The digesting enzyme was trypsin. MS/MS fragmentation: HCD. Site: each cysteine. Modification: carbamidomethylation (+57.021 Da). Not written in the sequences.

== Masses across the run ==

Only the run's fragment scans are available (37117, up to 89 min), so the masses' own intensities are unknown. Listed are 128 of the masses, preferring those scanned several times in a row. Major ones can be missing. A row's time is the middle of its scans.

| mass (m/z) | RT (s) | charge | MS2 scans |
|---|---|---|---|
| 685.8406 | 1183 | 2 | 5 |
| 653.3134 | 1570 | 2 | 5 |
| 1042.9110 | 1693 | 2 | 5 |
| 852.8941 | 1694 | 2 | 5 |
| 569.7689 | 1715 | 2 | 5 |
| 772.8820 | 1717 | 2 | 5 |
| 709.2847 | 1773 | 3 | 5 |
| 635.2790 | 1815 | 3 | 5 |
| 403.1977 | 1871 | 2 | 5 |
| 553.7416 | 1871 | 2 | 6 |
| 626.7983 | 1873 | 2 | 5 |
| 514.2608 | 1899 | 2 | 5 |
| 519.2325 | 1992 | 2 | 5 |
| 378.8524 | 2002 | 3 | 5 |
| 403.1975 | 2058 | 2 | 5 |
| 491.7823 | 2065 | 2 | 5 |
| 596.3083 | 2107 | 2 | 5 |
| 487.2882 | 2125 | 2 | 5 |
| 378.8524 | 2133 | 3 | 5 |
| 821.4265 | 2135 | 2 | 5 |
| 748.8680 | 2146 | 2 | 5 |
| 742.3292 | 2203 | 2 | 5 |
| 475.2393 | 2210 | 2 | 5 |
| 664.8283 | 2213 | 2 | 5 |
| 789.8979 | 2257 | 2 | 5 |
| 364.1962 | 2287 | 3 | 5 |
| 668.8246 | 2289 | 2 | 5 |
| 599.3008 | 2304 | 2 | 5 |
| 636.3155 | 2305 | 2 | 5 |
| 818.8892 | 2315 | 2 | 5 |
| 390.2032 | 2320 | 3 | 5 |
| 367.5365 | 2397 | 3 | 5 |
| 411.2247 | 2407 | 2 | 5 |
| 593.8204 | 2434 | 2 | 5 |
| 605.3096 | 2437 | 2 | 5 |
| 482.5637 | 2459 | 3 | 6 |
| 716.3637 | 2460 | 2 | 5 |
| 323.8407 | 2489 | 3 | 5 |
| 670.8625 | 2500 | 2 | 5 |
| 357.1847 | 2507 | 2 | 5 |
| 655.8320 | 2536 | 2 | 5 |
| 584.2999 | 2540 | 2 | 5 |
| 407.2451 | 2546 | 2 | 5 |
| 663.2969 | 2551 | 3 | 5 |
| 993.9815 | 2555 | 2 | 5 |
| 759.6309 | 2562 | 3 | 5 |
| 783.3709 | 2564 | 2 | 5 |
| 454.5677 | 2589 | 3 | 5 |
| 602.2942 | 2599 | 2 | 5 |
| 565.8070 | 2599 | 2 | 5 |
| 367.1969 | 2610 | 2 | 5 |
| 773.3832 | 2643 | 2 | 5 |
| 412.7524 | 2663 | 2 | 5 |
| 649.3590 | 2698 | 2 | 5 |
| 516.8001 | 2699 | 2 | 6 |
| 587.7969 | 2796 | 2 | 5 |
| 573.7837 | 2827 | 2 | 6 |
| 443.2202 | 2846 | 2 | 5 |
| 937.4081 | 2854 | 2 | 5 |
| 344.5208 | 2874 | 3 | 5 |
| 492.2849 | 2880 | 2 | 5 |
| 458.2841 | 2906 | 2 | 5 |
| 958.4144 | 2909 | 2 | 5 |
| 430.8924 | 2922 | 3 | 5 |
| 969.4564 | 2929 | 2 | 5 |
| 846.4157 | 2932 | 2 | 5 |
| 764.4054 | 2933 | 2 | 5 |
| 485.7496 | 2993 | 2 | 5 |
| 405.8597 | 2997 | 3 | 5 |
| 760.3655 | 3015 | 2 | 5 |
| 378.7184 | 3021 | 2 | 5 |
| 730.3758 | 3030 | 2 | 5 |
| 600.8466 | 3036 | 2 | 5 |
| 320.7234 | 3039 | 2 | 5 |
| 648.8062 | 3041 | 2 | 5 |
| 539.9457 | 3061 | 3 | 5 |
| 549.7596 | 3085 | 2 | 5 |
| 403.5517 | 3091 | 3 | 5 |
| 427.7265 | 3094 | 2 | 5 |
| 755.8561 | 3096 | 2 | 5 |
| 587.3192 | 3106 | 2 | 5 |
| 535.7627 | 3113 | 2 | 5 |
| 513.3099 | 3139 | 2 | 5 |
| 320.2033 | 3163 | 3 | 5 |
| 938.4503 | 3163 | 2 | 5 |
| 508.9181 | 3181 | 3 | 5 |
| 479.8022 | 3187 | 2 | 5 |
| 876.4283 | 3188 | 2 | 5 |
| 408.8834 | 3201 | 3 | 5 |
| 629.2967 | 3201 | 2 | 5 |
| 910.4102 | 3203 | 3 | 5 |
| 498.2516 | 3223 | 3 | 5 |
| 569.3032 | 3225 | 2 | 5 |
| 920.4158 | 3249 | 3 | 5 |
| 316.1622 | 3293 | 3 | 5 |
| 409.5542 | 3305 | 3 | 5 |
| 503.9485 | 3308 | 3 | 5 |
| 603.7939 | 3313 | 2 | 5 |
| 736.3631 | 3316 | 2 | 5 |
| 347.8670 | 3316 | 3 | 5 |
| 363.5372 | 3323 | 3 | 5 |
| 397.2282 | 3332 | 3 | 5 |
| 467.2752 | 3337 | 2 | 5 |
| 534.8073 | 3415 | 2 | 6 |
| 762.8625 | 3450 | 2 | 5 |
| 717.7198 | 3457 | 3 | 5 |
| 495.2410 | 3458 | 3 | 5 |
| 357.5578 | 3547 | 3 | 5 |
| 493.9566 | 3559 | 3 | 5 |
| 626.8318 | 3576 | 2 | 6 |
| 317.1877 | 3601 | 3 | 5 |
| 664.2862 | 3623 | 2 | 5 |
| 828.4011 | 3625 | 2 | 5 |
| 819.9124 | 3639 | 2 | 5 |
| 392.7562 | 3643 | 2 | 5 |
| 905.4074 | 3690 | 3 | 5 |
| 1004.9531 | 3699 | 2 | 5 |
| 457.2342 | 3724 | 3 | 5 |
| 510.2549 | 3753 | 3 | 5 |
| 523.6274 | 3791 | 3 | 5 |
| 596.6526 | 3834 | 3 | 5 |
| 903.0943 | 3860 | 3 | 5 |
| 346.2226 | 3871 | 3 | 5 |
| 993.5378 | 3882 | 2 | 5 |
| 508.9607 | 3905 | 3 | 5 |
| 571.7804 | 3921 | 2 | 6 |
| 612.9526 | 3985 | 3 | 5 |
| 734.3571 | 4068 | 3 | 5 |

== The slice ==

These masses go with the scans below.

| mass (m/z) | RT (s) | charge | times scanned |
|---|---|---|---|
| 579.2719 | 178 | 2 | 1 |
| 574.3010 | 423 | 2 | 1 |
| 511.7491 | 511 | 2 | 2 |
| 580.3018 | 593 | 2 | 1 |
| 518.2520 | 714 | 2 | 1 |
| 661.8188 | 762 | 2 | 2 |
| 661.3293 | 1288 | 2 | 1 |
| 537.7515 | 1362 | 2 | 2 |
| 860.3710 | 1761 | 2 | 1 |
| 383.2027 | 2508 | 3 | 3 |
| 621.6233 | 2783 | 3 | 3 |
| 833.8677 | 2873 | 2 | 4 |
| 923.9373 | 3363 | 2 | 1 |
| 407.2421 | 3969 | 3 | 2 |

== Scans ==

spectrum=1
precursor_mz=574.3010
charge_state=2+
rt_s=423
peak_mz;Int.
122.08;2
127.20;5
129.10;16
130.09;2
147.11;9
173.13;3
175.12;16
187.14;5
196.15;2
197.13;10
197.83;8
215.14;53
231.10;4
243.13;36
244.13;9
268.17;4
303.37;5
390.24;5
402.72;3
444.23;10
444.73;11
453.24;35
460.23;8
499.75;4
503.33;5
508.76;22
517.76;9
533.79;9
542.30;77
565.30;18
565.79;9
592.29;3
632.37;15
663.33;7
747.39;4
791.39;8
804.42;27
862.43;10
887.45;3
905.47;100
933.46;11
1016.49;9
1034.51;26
Peptide matches:
1. IETGDELSKR [secure]
Assigned peaks:
ion	m/z
y1	175.12
a2	215.14
int. ET	231.10
b2	243.13
y3	390.24
y7 2+	402.72
y8-H2O 2+	444.23
y8-NH3 2+	444.73
y8 2+	453.24
y4	503.33
y9-H2O 2+	508.76
y9 2+	517.76
precursor-H2O 2+	565.30
precursor-NH3 2+	565.79
y5	632.37
y7	804.42
y8	905.47
y9	1034.51

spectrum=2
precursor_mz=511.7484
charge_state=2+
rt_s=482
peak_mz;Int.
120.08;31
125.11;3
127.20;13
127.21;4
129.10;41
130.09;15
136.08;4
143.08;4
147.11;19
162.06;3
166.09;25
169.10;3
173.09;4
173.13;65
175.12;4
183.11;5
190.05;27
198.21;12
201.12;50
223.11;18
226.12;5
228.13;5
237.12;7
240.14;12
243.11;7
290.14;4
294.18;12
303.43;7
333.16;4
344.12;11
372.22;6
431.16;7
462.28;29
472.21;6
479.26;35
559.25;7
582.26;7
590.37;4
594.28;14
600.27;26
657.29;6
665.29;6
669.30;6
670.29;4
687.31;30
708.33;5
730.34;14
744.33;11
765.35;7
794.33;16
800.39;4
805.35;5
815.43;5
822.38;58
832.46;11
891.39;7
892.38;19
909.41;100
Peptide matches:
1. ISGGNDKQGF [secure]
Assigned peaks:
ion	m/z
Imm-F	120.08
y1	166.09
a2	173.13
b2-H2O	183.11
b2	201.12
y2	223.11
b3-H2O	240.14
y3-H2O	333.16
int. GGND	344.12
y4	479.26
y5	594.28
y6	708.33
y7	765.35
b8	800.39
y8-NH3	805.35
y8	822.38
y9-H2O	891.39
y9-NH3	892.38
y9	909.41

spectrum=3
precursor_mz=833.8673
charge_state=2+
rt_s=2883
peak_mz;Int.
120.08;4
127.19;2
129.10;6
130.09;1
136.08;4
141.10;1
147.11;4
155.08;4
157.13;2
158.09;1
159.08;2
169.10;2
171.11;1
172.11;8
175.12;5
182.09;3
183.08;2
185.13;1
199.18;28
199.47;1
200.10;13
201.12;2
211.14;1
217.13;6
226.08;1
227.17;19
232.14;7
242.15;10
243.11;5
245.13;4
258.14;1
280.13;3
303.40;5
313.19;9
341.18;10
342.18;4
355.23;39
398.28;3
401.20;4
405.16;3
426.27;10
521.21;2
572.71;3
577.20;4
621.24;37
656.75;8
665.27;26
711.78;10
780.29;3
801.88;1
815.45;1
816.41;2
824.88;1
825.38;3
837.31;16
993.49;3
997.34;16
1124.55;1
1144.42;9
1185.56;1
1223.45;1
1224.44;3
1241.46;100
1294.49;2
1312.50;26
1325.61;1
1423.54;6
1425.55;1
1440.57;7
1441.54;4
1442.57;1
Peptide matches:
1. IIQAPFCGDGSCEGR [secure]
Assigned peaks:
ion	m/z
Imm-F	120.08
int. AP-CO	141.10
y1-NH3	158.09
int. AP	169.10
int. QA-CO	172.11
y1	175.12
a2	199.18
int. QA	200.10
int. PF-CO	217.13
b2	227.17
y2	232.14
int. IQ	242.15
int. PF	245.13
int. IQA	313.19
b3	355.23
a4	398.28
int. PFC	405.16
b4	426.27
y4	521.21
y10 2+	572.71
int. PFCGD	577.20
y11 2+	621.24
y12 2+	656.75
y6	665.27
y13-H2O 2+	711.78
y7	780.29
y8	837.31
y9	997.34
y10	1144.42
y11-H2O	1223.45
y11-NH3	1224.44
y11	1241.46
y12-H2O	1294.49
y12	1312.50
y13-NH3	1423.54
y13	1440.57

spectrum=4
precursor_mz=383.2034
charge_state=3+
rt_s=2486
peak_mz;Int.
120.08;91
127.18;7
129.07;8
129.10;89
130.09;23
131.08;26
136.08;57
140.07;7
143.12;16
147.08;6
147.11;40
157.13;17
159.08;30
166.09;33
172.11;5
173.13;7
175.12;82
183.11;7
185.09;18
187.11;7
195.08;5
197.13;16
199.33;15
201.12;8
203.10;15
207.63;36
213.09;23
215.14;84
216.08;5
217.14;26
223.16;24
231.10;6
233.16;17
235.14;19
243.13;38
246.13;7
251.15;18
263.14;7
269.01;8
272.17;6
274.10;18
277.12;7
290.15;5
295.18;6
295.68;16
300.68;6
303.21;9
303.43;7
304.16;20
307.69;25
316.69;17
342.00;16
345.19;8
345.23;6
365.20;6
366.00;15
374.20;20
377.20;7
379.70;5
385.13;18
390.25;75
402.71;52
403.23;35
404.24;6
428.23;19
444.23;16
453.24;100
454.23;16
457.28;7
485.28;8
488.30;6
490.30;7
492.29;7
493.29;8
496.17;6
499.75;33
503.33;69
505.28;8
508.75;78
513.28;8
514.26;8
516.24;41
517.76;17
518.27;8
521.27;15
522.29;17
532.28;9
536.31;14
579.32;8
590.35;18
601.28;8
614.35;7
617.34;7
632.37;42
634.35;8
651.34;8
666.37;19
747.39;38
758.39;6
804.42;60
The same neutral mass as scan 1, at another charge, but 34 min later. Shared peaks include that scan's y1, y3, y4, y5, y7, y7 2+, y8 2+ and y9 2+.
Peptide matches:
1. IETGDELSKR [secure]
Assigned peaks:
ion	m/z
int. TG-CO	131.08
int. TG	159.08
int. LS-CO	173.13
y1	175.12
int. LS-H2O	183.11
int. LS	201.12
int. ET-CO	203.10
int. ET-H2O	213.09
a2	215.14
int. ET	231.10
b2	243.13
int. TGD	274.10
y2	303.21
y5-H2O 2+	307.69
y5 2+	316.69
y6-H2O 2+	365.20
y6 2+	374.20
precursor-H2O 3+	377.20
y3	390.25
y7 2+	402.71
y8-H2O 2+	444.23
y8 2+	453.24
y4	503.33
y9-H2O 2+	508.75
y9 2+	517.76
y5	632.37
y6	747.39
y7	804.42

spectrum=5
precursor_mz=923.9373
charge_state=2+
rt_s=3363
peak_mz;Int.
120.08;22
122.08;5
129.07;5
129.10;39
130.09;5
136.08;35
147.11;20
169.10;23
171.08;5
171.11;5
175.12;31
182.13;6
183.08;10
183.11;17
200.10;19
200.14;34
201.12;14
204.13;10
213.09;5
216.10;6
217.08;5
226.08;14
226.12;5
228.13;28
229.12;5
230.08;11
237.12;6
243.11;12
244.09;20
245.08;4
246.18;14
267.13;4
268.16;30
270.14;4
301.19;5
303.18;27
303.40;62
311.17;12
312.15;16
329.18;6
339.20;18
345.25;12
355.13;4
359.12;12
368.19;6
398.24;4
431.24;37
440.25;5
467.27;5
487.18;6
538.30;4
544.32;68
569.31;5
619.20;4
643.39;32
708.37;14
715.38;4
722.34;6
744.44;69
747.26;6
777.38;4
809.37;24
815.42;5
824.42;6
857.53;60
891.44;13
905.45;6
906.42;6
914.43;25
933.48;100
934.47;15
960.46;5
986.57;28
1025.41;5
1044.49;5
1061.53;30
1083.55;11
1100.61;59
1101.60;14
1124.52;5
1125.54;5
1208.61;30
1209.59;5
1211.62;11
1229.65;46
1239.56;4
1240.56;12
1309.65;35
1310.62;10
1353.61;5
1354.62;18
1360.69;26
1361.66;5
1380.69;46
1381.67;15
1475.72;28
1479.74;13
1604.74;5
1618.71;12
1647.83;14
Peptide matches:
1. GANEDMENELTVLQQR [secure]
Assigned peaks:
ion	m/z
b2	129.07
y1	175.12
b3-NH3	226.08
b3	243.11
y2	303.18
b4-NH3	355.13
int. NED	359.12
y3	431.24
b5	487.18
y4	544.32
y5	643.39
y6	744.44
b7	747.26
y7	857.53
y8	986.57
y9	1100.61
y10-H2O	1211.62
y10	1229.65
y11	1360.69
y12	1475.72
y13	1604.74

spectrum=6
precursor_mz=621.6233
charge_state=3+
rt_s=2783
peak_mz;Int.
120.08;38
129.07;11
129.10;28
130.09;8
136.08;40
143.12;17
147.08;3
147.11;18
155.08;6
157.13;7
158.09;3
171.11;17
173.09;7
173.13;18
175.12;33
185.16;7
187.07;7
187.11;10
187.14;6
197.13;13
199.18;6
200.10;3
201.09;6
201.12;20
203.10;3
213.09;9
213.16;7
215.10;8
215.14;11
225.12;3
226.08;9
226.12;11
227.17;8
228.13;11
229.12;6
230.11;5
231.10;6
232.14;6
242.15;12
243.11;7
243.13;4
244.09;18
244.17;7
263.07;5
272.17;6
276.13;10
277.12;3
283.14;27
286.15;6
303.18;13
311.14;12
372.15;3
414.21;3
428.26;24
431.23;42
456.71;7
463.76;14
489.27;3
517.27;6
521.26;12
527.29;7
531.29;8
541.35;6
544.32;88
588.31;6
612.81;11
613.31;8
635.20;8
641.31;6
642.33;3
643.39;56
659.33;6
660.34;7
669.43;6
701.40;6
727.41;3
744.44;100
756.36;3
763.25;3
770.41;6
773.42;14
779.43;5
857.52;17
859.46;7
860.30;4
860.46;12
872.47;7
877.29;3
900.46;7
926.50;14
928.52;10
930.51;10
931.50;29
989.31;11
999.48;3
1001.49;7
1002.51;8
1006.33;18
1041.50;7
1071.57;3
Relative to scan 5, this peptide measures about 15.99 Da heavier. Shared peaks include scan 5's b3, y1, y2, y3, y4, y5, y6 and y7. Moved by the same mass: scan 5's b7 to 763.25.
Peptide matches:
1. GANEDM(+15.99)ENELTVLQQR [secure]
Assigned peaks:
ion	m/z
b2	129.07
y1-NH3	158.09
y1	175.12
b3-NH3	226.08
b3	243.11
y2-NH3	286.15
y2	303.18
b4	372.15
y3-NH3	414.21
y3	431.23
y4-NH3	527.29
y4	544.32
y5	643.39
y6-NH3	727.41
y6	744.44
b7	763.25
y7	857.52
b8	877.29
b9-NH3	989.31
b9	1006.33

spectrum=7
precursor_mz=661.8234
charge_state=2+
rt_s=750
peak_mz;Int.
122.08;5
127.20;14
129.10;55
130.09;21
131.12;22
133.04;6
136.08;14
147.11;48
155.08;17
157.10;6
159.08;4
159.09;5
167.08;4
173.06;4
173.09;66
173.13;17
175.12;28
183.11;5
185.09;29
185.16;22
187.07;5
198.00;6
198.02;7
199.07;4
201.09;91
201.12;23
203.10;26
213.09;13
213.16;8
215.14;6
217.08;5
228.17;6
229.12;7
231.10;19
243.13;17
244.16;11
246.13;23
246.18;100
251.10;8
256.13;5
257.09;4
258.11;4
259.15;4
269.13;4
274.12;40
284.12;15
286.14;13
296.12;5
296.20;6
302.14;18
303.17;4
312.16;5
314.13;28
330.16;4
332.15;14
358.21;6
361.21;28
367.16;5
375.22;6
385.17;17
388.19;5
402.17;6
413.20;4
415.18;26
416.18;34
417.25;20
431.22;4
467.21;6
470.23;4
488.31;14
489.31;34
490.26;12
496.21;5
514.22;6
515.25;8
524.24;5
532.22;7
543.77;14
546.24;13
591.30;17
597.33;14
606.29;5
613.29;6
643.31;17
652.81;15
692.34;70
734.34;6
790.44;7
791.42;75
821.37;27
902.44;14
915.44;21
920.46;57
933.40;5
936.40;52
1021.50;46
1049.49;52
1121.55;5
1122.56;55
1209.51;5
Peptide matches:
1. AETTEVTTEN(+0.98)VK [secure]
Assigned peaks:
ion	m/z
y1-H2O	129.10
y1-NH3	130.09
y1	147.11
a2	173.09
int. VT-CO	173.13
int. VT-H2O	183.11
int. TT-H2O	185.09
b2	201.09
int. VT	201.12
int. TT	203.10
int. ET-H2O	213.09
y2-H2O	228.17
int. EV	229.12
int. ET	231.10
y2	246.18
b3-H2O	284.12
b3	302.14
int. TEV-H2O	312.16
int. ETT-H2O	314.13
int. TEV	330.16
int. ETT	332.15
y3	361.21
b4-H2O	385.17
int. TTEV	431.22
y4	490.26
b5-H2O	514.22
b5	532.22
y5	591.30
b6-H2O	613.29
precursor-H2O 2+	652.81
y6	692.34
y7	791.42
y8-H2O	902.44
y8	920.46
y9	1021.50
y10	1122.56

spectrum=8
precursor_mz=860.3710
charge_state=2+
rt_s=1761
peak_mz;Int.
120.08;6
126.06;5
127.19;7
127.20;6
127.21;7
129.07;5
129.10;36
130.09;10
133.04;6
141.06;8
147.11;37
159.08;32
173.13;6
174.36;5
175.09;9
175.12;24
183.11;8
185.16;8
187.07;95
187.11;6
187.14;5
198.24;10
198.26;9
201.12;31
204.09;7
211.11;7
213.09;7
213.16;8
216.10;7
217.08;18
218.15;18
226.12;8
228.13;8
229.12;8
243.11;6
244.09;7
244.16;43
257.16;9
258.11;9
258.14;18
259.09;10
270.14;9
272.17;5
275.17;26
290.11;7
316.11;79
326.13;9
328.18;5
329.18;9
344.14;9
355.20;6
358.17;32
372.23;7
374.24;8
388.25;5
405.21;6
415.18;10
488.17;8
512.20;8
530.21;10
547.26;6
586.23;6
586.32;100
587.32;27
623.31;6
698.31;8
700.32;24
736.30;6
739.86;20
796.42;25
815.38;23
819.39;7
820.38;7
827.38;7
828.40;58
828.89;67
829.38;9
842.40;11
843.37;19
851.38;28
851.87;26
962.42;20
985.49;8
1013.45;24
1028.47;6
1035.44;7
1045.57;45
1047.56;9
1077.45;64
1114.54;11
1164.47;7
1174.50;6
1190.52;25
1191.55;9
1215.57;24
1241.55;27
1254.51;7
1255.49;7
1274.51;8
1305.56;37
Peptide matches:
1. GEEVDLDM(+15.99)NDPDVQK [uncertain]
2. GEEVDIDM(+15.99)NDPDVQK [uncertain]
Assigned peaks for the leading candidate:
ion	m/z
y1-H2O	129.10
y1-NH3	130.09
y1	147.11
a2	159.08
b2	187.07
y2-H2O	257.16
y2-NH3	258.14
y2	275.17
b3	316.11
int. EVD-H2O	326.13
int. VDL	328.18
int. EVD	344.14
y3	374.24
b4	415.18
b5-H2O	512.20
b5	530.21
y5	586.32
y7	815.38
precursor-H2O 2+	851.38
precursor-NH3 2+	851.87
y8	962.42
y9-CH4SO	1013.45
y9	1077.45
y10	1190.52
y11	1305.56

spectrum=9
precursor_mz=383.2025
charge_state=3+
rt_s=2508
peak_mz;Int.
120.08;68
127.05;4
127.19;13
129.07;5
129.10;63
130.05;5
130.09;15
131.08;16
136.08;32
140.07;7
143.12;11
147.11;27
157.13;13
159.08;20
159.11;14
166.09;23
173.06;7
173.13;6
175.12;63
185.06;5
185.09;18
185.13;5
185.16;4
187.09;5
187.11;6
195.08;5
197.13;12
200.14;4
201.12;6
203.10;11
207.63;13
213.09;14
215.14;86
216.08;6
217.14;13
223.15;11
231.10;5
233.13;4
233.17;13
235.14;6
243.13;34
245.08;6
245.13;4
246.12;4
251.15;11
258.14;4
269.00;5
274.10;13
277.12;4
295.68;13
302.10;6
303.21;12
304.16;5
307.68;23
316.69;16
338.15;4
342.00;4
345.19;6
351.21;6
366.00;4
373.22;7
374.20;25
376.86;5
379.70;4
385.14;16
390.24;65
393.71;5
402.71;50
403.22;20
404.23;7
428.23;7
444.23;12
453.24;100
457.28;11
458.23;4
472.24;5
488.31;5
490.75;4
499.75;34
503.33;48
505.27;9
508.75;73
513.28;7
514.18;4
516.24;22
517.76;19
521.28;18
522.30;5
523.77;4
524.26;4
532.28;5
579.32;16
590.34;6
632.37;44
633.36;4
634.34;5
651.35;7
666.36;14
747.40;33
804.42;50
The same neutral mass as scan 1, at another charge, but 35 min later. Recurring here: scan 1's y1, y3, y4, y5, y7, y7 2+, y8 2+ and y9 2+.
Peptide matches:
1. IETGDELSKR [secure]
Assigned peaks:
ion	m/z
int. TG-CO	131.08
int. TG	159.08
int. GD	173.06
int. LS-CO	173.13
y1	175.12
int. LS	201.12
int. ET-CO	203.10
int. ET-H2O	213.09
a2	215.14
int. ET	231.10
b2	243.13
int. DE	245.08
int. TGD	274.10
int. GDE	302.10
y2	303.21
y5-H2O 2+	307.68
y5 2+	316.69
y3-NH3	373.22
y6 2+	374.20
y3	390.24
y7-H2O 2+	393.71
y7 2+	402.71
y8-H2O 2+	444.23
y8 2+	453.24
y4	503.33
y9-H2O 2+	508.75
y9 2+	517.76
y5	632.37
y6	747.40
y7	804.42

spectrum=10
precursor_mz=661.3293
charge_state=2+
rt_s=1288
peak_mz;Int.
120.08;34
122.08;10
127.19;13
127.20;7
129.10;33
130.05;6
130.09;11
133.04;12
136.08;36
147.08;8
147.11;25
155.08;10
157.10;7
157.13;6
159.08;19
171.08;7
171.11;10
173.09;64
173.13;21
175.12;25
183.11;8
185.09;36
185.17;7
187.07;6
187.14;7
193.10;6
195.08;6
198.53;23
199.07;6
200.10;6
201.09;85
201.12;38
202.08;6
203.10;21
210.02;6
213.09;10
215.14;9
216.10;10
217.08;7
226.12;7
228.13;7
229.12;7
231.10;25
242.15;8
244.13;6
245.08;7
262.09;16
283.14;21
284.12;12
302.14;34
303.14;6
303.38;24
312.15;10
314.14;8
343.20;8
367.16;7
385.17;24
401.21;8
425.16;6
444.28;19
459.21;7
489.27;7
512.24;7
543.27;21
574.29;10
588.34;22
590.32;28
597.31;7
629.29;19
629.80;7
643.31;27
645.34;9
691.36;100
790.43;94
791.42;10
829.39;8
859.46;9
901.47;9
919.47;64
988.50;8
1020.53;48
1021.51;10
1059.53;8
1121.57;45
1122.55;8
Compared with scan 7, the neutral mass is about 0.99 Da lighter. Recurring here: that scan's b2, b3 and y1. Shifted by that mass: scan 7's y4 to 489.27, y5 to 590.32, y6 to 691.36, y7 to 790.43, y8 to 919.47.
Peptide matches:
1. AETTEVTTENVK [secure]
Assigned peaks:
ion	m/z
y1-H2O	129.10
y1-NH3	130.09
y1	147.11
a2	173.09
int. VT-CO	173.13
int. VT-H2O	183.11
int. TT-H2O	185.09
b2	201.09
int. VT	201.12
int. TT	203.10
int. ET-H2O	213.09
int. EV	229.12
int. ET	231.10
b3-H2O	284.12
b3	302.14
y3-NH3	343.20
b4-H2O	385.17
y4	489.27
y5	590.32
y6	691.36
y7	790.43
y8-H2O	901.47
y8	919.47
y9	1020.53
y10	1121.57

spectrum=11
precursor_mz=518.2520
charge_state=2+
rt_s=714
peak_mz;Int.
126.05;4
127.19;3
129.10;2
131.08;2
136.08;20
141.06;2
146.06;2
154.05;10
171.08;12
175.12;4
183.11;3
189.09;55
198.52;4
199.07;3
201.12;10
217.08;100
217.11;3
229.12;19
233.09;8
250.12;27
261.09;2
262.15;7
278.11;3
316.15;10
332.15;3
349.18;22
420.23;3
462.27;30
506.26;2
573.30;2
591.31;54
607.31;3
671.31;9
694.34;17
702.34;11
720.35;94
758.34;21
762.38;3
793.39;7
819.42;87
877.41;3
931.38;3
Peptide matches:
1. SEVEELSSR [secure]
Assigned peaks:
ion	m/z
y1	175.12
int. LS-H2O	183.11
a2	189.09
b2-H2O	199.07
int. LS	201.12
b2	217.08
int. EV	229.12
y2	262.15
b3	316.15
y3-NH3	332.15
y3	349.18
y4	462.27
y5-H2O	573.30
y5	591.31
y6-H2O	702.34
y6	720.35
y7	819.42

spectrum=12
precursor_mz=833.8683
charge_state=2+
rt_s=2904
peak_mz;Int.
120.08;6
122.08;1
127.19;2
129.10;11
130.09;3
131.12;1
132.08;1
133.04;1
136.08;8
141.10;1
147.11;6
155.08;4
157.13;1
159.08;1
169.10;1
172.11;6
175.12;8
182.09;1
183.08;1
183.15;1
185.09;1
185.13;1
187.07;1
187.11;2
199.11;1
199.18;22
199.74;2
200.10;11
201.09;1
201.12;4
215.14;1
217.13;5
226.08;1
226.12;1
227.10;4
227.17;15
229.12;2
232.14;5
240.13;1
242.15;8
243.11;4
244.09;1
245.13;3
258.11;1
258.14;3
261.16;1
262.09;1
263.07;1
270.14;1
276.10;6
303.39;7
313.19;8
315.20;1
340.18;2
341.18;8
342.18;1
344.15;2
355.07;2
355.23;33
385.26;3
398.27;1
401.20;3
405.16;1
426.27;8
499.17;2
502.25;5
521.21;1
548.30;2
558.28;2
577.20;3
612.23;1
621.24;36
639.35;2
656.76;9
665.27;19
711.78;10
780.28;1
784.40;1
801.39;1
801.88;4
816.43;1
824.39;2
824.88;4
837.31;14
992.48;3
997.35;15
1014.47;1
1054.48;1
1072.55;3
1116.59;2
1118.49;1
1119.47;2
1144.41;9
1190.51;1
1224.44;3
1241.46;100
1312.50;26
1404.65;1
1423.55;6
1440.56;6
The same precursor as scan 3 and at about the same time. Recurring here: that scan's y8, y9, y10, y11, y11 2+, y12, y12 2+ and y13.
Peptide matches:
1. IIQAPFCGDGSCEGR [secure]
Assigned peaks:
ion	m/z
Imm-F	120.08
Imm-C(cam)	133.04
int. AP-CO	141.10
int. EG-CO	159.08
int. AP	169.10
int. QA-CO	172.11
y1	175.12
int. EG	187.07
a2	199.18
int. QA	200.10
int. PF-CO	217.13
b2	227.17
y2	232.14
int. IQ	242.15
int. PF	245.13
int. IQA	313.19
b3	355.23
a4	398.27
int. PFC	405.16
b4	426.27
y9 2+	499.17
y4	521.21
int. PFCGD	577.20
y11-H2O 2+	612.23
y11 2+	621.24
y12 2+	656.76
y6	665.27
y13-H2O 2+	711.78
y7	780.28
y8	837.31
y9	997.35
y10	1144.41
y11-NH3	1224.44
y11	1241.46
y12	1312.50
y13-NH3	1423.55
y13	1440.56

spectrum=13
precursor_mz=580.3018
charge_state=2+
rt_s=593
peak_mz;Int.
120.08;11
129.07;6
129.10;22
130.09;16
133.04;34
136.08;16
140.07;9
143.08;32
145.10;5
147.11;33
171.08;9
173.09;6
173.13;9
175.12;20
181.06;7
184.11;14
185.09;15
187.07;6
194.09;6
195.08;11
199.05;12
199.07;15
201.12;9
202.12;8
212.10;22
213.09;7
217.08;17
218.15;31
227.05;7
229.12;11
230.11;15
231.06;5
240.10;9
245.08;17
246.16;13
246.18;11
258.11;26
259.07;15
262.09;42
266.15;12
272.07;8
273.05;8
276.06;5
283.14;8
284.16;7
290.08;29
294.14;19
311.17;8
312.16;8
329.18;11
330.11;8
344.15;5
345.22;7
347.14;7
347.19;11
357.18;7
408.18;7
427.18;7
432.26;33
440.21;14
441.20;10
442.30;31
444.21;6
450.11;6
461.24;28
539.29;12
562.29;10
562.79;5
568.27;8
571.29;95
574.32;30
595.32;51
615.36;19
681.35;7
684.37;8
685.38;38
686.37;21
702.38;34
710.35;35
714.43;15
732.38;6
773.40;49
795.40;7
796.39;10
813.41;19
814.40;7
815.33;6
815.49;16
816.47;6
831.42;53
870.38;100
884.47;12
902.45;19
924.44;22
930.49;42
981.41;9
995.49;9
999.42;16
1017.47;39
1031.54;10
Peptide matches:
1. QTVEQLNEAK [secure]
Assigned peaks:
ion	m/z
y1-H2O	129.10
y1-NH3	130.09
y1	147.11
y2-NH3	201.12
a2	202.12
b2-H2O	212.10
b2-NH3	213.09
y2	218.15
b2	230.11
b3-H2O	311.17
b3-NH3	312.16
b3	329.18
y3	347.19
int. VEQ	357.18
b4-H2O	440.21
b4-NH3	441.20
y4-NH3	444.21
y4	461.24
b5-H2O	568.27
precursor-H2O 2+	571.29
y5	574.32
b6-H2O	681.35
y6-H2O	684.37
y6	702.38
b7-H2O	795.40
b7	813.41
y7-NH3	814.40
y7	831.42
b8-H2O	924.44
y8	930.49
b9-H2O	995.49
y9	1031.54

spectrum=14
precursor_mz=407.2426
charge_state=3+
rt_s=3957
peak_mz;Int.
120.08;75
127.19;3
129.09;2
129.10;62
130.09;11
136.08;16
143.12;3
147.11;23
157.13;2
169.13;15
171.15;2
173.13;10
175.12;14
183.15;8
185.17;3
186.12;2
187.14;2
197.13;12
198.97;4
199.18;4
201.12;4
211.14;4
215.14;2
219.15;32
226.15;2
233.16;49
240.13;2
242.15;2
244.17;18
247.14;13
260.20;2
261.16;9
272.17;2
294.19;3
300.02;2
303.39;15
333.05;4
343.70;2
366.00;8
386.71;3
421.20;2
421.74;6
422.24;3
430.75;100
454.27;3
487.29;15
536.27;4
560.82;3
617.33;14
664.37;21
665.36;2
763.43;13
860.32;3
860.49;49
Peptide matches:
1. VFIPVKEYPK [secure]
Assigned peaks:
ion	m/z
Imm-F	120.08
y1-H2O	129.10
y1-NH3	130.09
Imm-Y	136.08
y1	147.11
int. PV-CO	169.13
int. IP-CO	183.15
int. PV	197.13
int. IP	211.14
a2	219.15
y2-H2O	226.15
int. FI-CO	233.16
y2	244.17
b2	247.14
int. FI	261.16
y7-H2O 2+	421.74
y7-NH3 2+	422.24
y7 2+	430.75
int. PVKE	454.27
y8 2+	487.29
y4	536.27
y9 2+	560.82
int. PVKEY	617.33
y5	664.37
y6	763.43
y7	860.49

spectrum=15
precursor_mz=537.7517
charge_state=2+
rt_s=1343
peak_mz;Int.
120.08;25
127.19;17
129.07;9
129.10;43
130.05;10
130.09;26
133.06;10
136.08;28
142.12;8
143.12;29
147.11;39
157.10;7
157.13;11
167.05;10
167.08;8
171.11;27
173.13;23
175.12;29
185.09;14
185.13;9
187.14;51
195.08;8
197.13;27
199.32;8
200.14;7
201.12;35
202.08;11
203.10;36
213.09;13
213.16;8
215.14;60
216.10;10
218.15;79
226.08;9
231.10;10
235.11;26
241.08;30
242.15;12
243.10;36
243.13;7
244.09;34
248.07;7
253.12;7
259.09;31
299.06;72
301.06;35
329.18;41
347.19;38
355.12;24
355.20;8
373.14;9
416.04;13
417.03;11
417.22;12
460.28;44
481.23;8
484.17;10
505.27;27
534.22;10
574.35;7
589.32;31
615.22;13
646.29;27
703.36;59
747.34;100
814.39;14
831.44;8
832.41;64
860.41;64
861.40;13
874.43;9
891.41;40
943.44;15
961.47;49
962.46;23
Peptide matches:
1. (+42.01)-AEENELEAK [secure]
Assigned peaks:
ion	m/z
y1-H2O	129.10
y1-NH3	130.09
y1	147.11
y2-H2O	200.14
y2-NH3	201.12
y2	218.15
b2	243.10
y3-H2O	329.18
y3	347.19
int. EEN-H2O	355.12
int. EEN	373.14
y4	460.28
y8 2+	481.23
y5	589.32
b5	615.22
y6	703.36
y7-H2O	814.39
y7	832.41
y8-H2O	943.44

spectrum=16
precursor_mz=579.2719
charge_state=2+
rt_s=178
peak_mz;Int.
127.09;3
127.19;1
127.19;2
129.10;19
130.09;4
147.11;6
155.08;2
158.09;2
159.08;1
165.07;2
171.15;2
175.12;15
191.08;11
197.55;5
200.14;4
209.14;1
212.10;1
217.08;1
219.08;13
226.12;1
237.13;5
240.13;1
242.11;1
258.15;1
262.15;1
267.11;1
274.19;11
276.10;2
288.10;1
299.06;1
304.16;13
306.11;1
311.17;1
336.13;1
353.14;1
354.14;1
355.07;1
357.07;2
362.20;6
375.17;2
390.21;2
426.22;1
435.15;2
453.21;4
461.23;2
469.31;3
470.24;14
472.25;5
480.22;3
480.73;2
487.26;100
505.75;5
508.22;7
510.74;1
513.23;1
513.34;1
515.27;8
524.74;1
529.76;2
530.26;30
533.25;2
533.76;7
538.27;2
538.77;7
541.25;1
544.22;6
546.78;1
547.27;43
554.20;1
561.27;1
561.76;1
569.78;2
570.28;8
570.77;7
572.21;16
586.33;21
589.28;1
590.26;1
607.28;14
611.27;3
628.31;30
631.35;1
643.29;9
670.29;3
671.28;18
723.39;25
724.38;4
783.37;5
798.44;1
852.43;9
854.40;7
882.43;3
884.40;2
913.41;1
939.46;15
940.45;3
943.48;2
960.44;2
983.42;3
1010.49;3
Peptide matches:
1. M(+15.99)QVLEDHNR [probable]
Assigned peaks:
ion	m/z
y1-NH3	158.09
y1	175.12
b2-CH4SO	212.10
b2	276.10
b3-CH4SO	311.17
b3	375.17
y3	426.22
b4-H2O	470.24
y8 2+	505.75
y4	541.25
precursor-CH4SO 2+	547.27
y5	670.29
y6	783.37
y7	882.43
b8	983.42
y8	1010.49

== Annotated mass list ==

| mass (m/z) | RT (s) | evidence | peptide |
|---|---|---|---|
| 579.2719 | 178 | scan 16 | M(+15.99)QVLEDHNR |
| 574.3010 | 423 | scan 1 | IETGDELSKR |
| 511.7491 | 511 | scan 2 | ISGGNDKQGF |
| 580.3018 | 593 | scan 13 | QTVEQLNEAK |
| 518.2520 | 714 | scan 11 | SEVEELSSR |
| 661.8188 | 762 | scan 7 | AETTEVTTEN(+0.98)VK |
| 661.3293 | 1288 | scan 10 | AETTEVTTENVK |
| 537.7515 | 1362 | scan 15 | (+42.01)-AEENELEAK |
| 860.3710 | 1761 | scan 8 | GEEVDLDM(+15.99)NDPDVQK (I or L uncertain) |
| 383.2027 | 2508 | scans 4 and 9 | IETGDELSKR |
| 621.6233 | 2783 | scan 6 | GANEDM(+15.99)ENELTVLQQR |
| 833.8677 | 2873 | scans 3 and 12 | IIQAPFCGDGSCEGR |
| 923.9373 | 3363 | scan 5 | GANEDMENELTVLQQR |
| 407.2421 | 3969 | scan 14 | VFIPVKEYPK |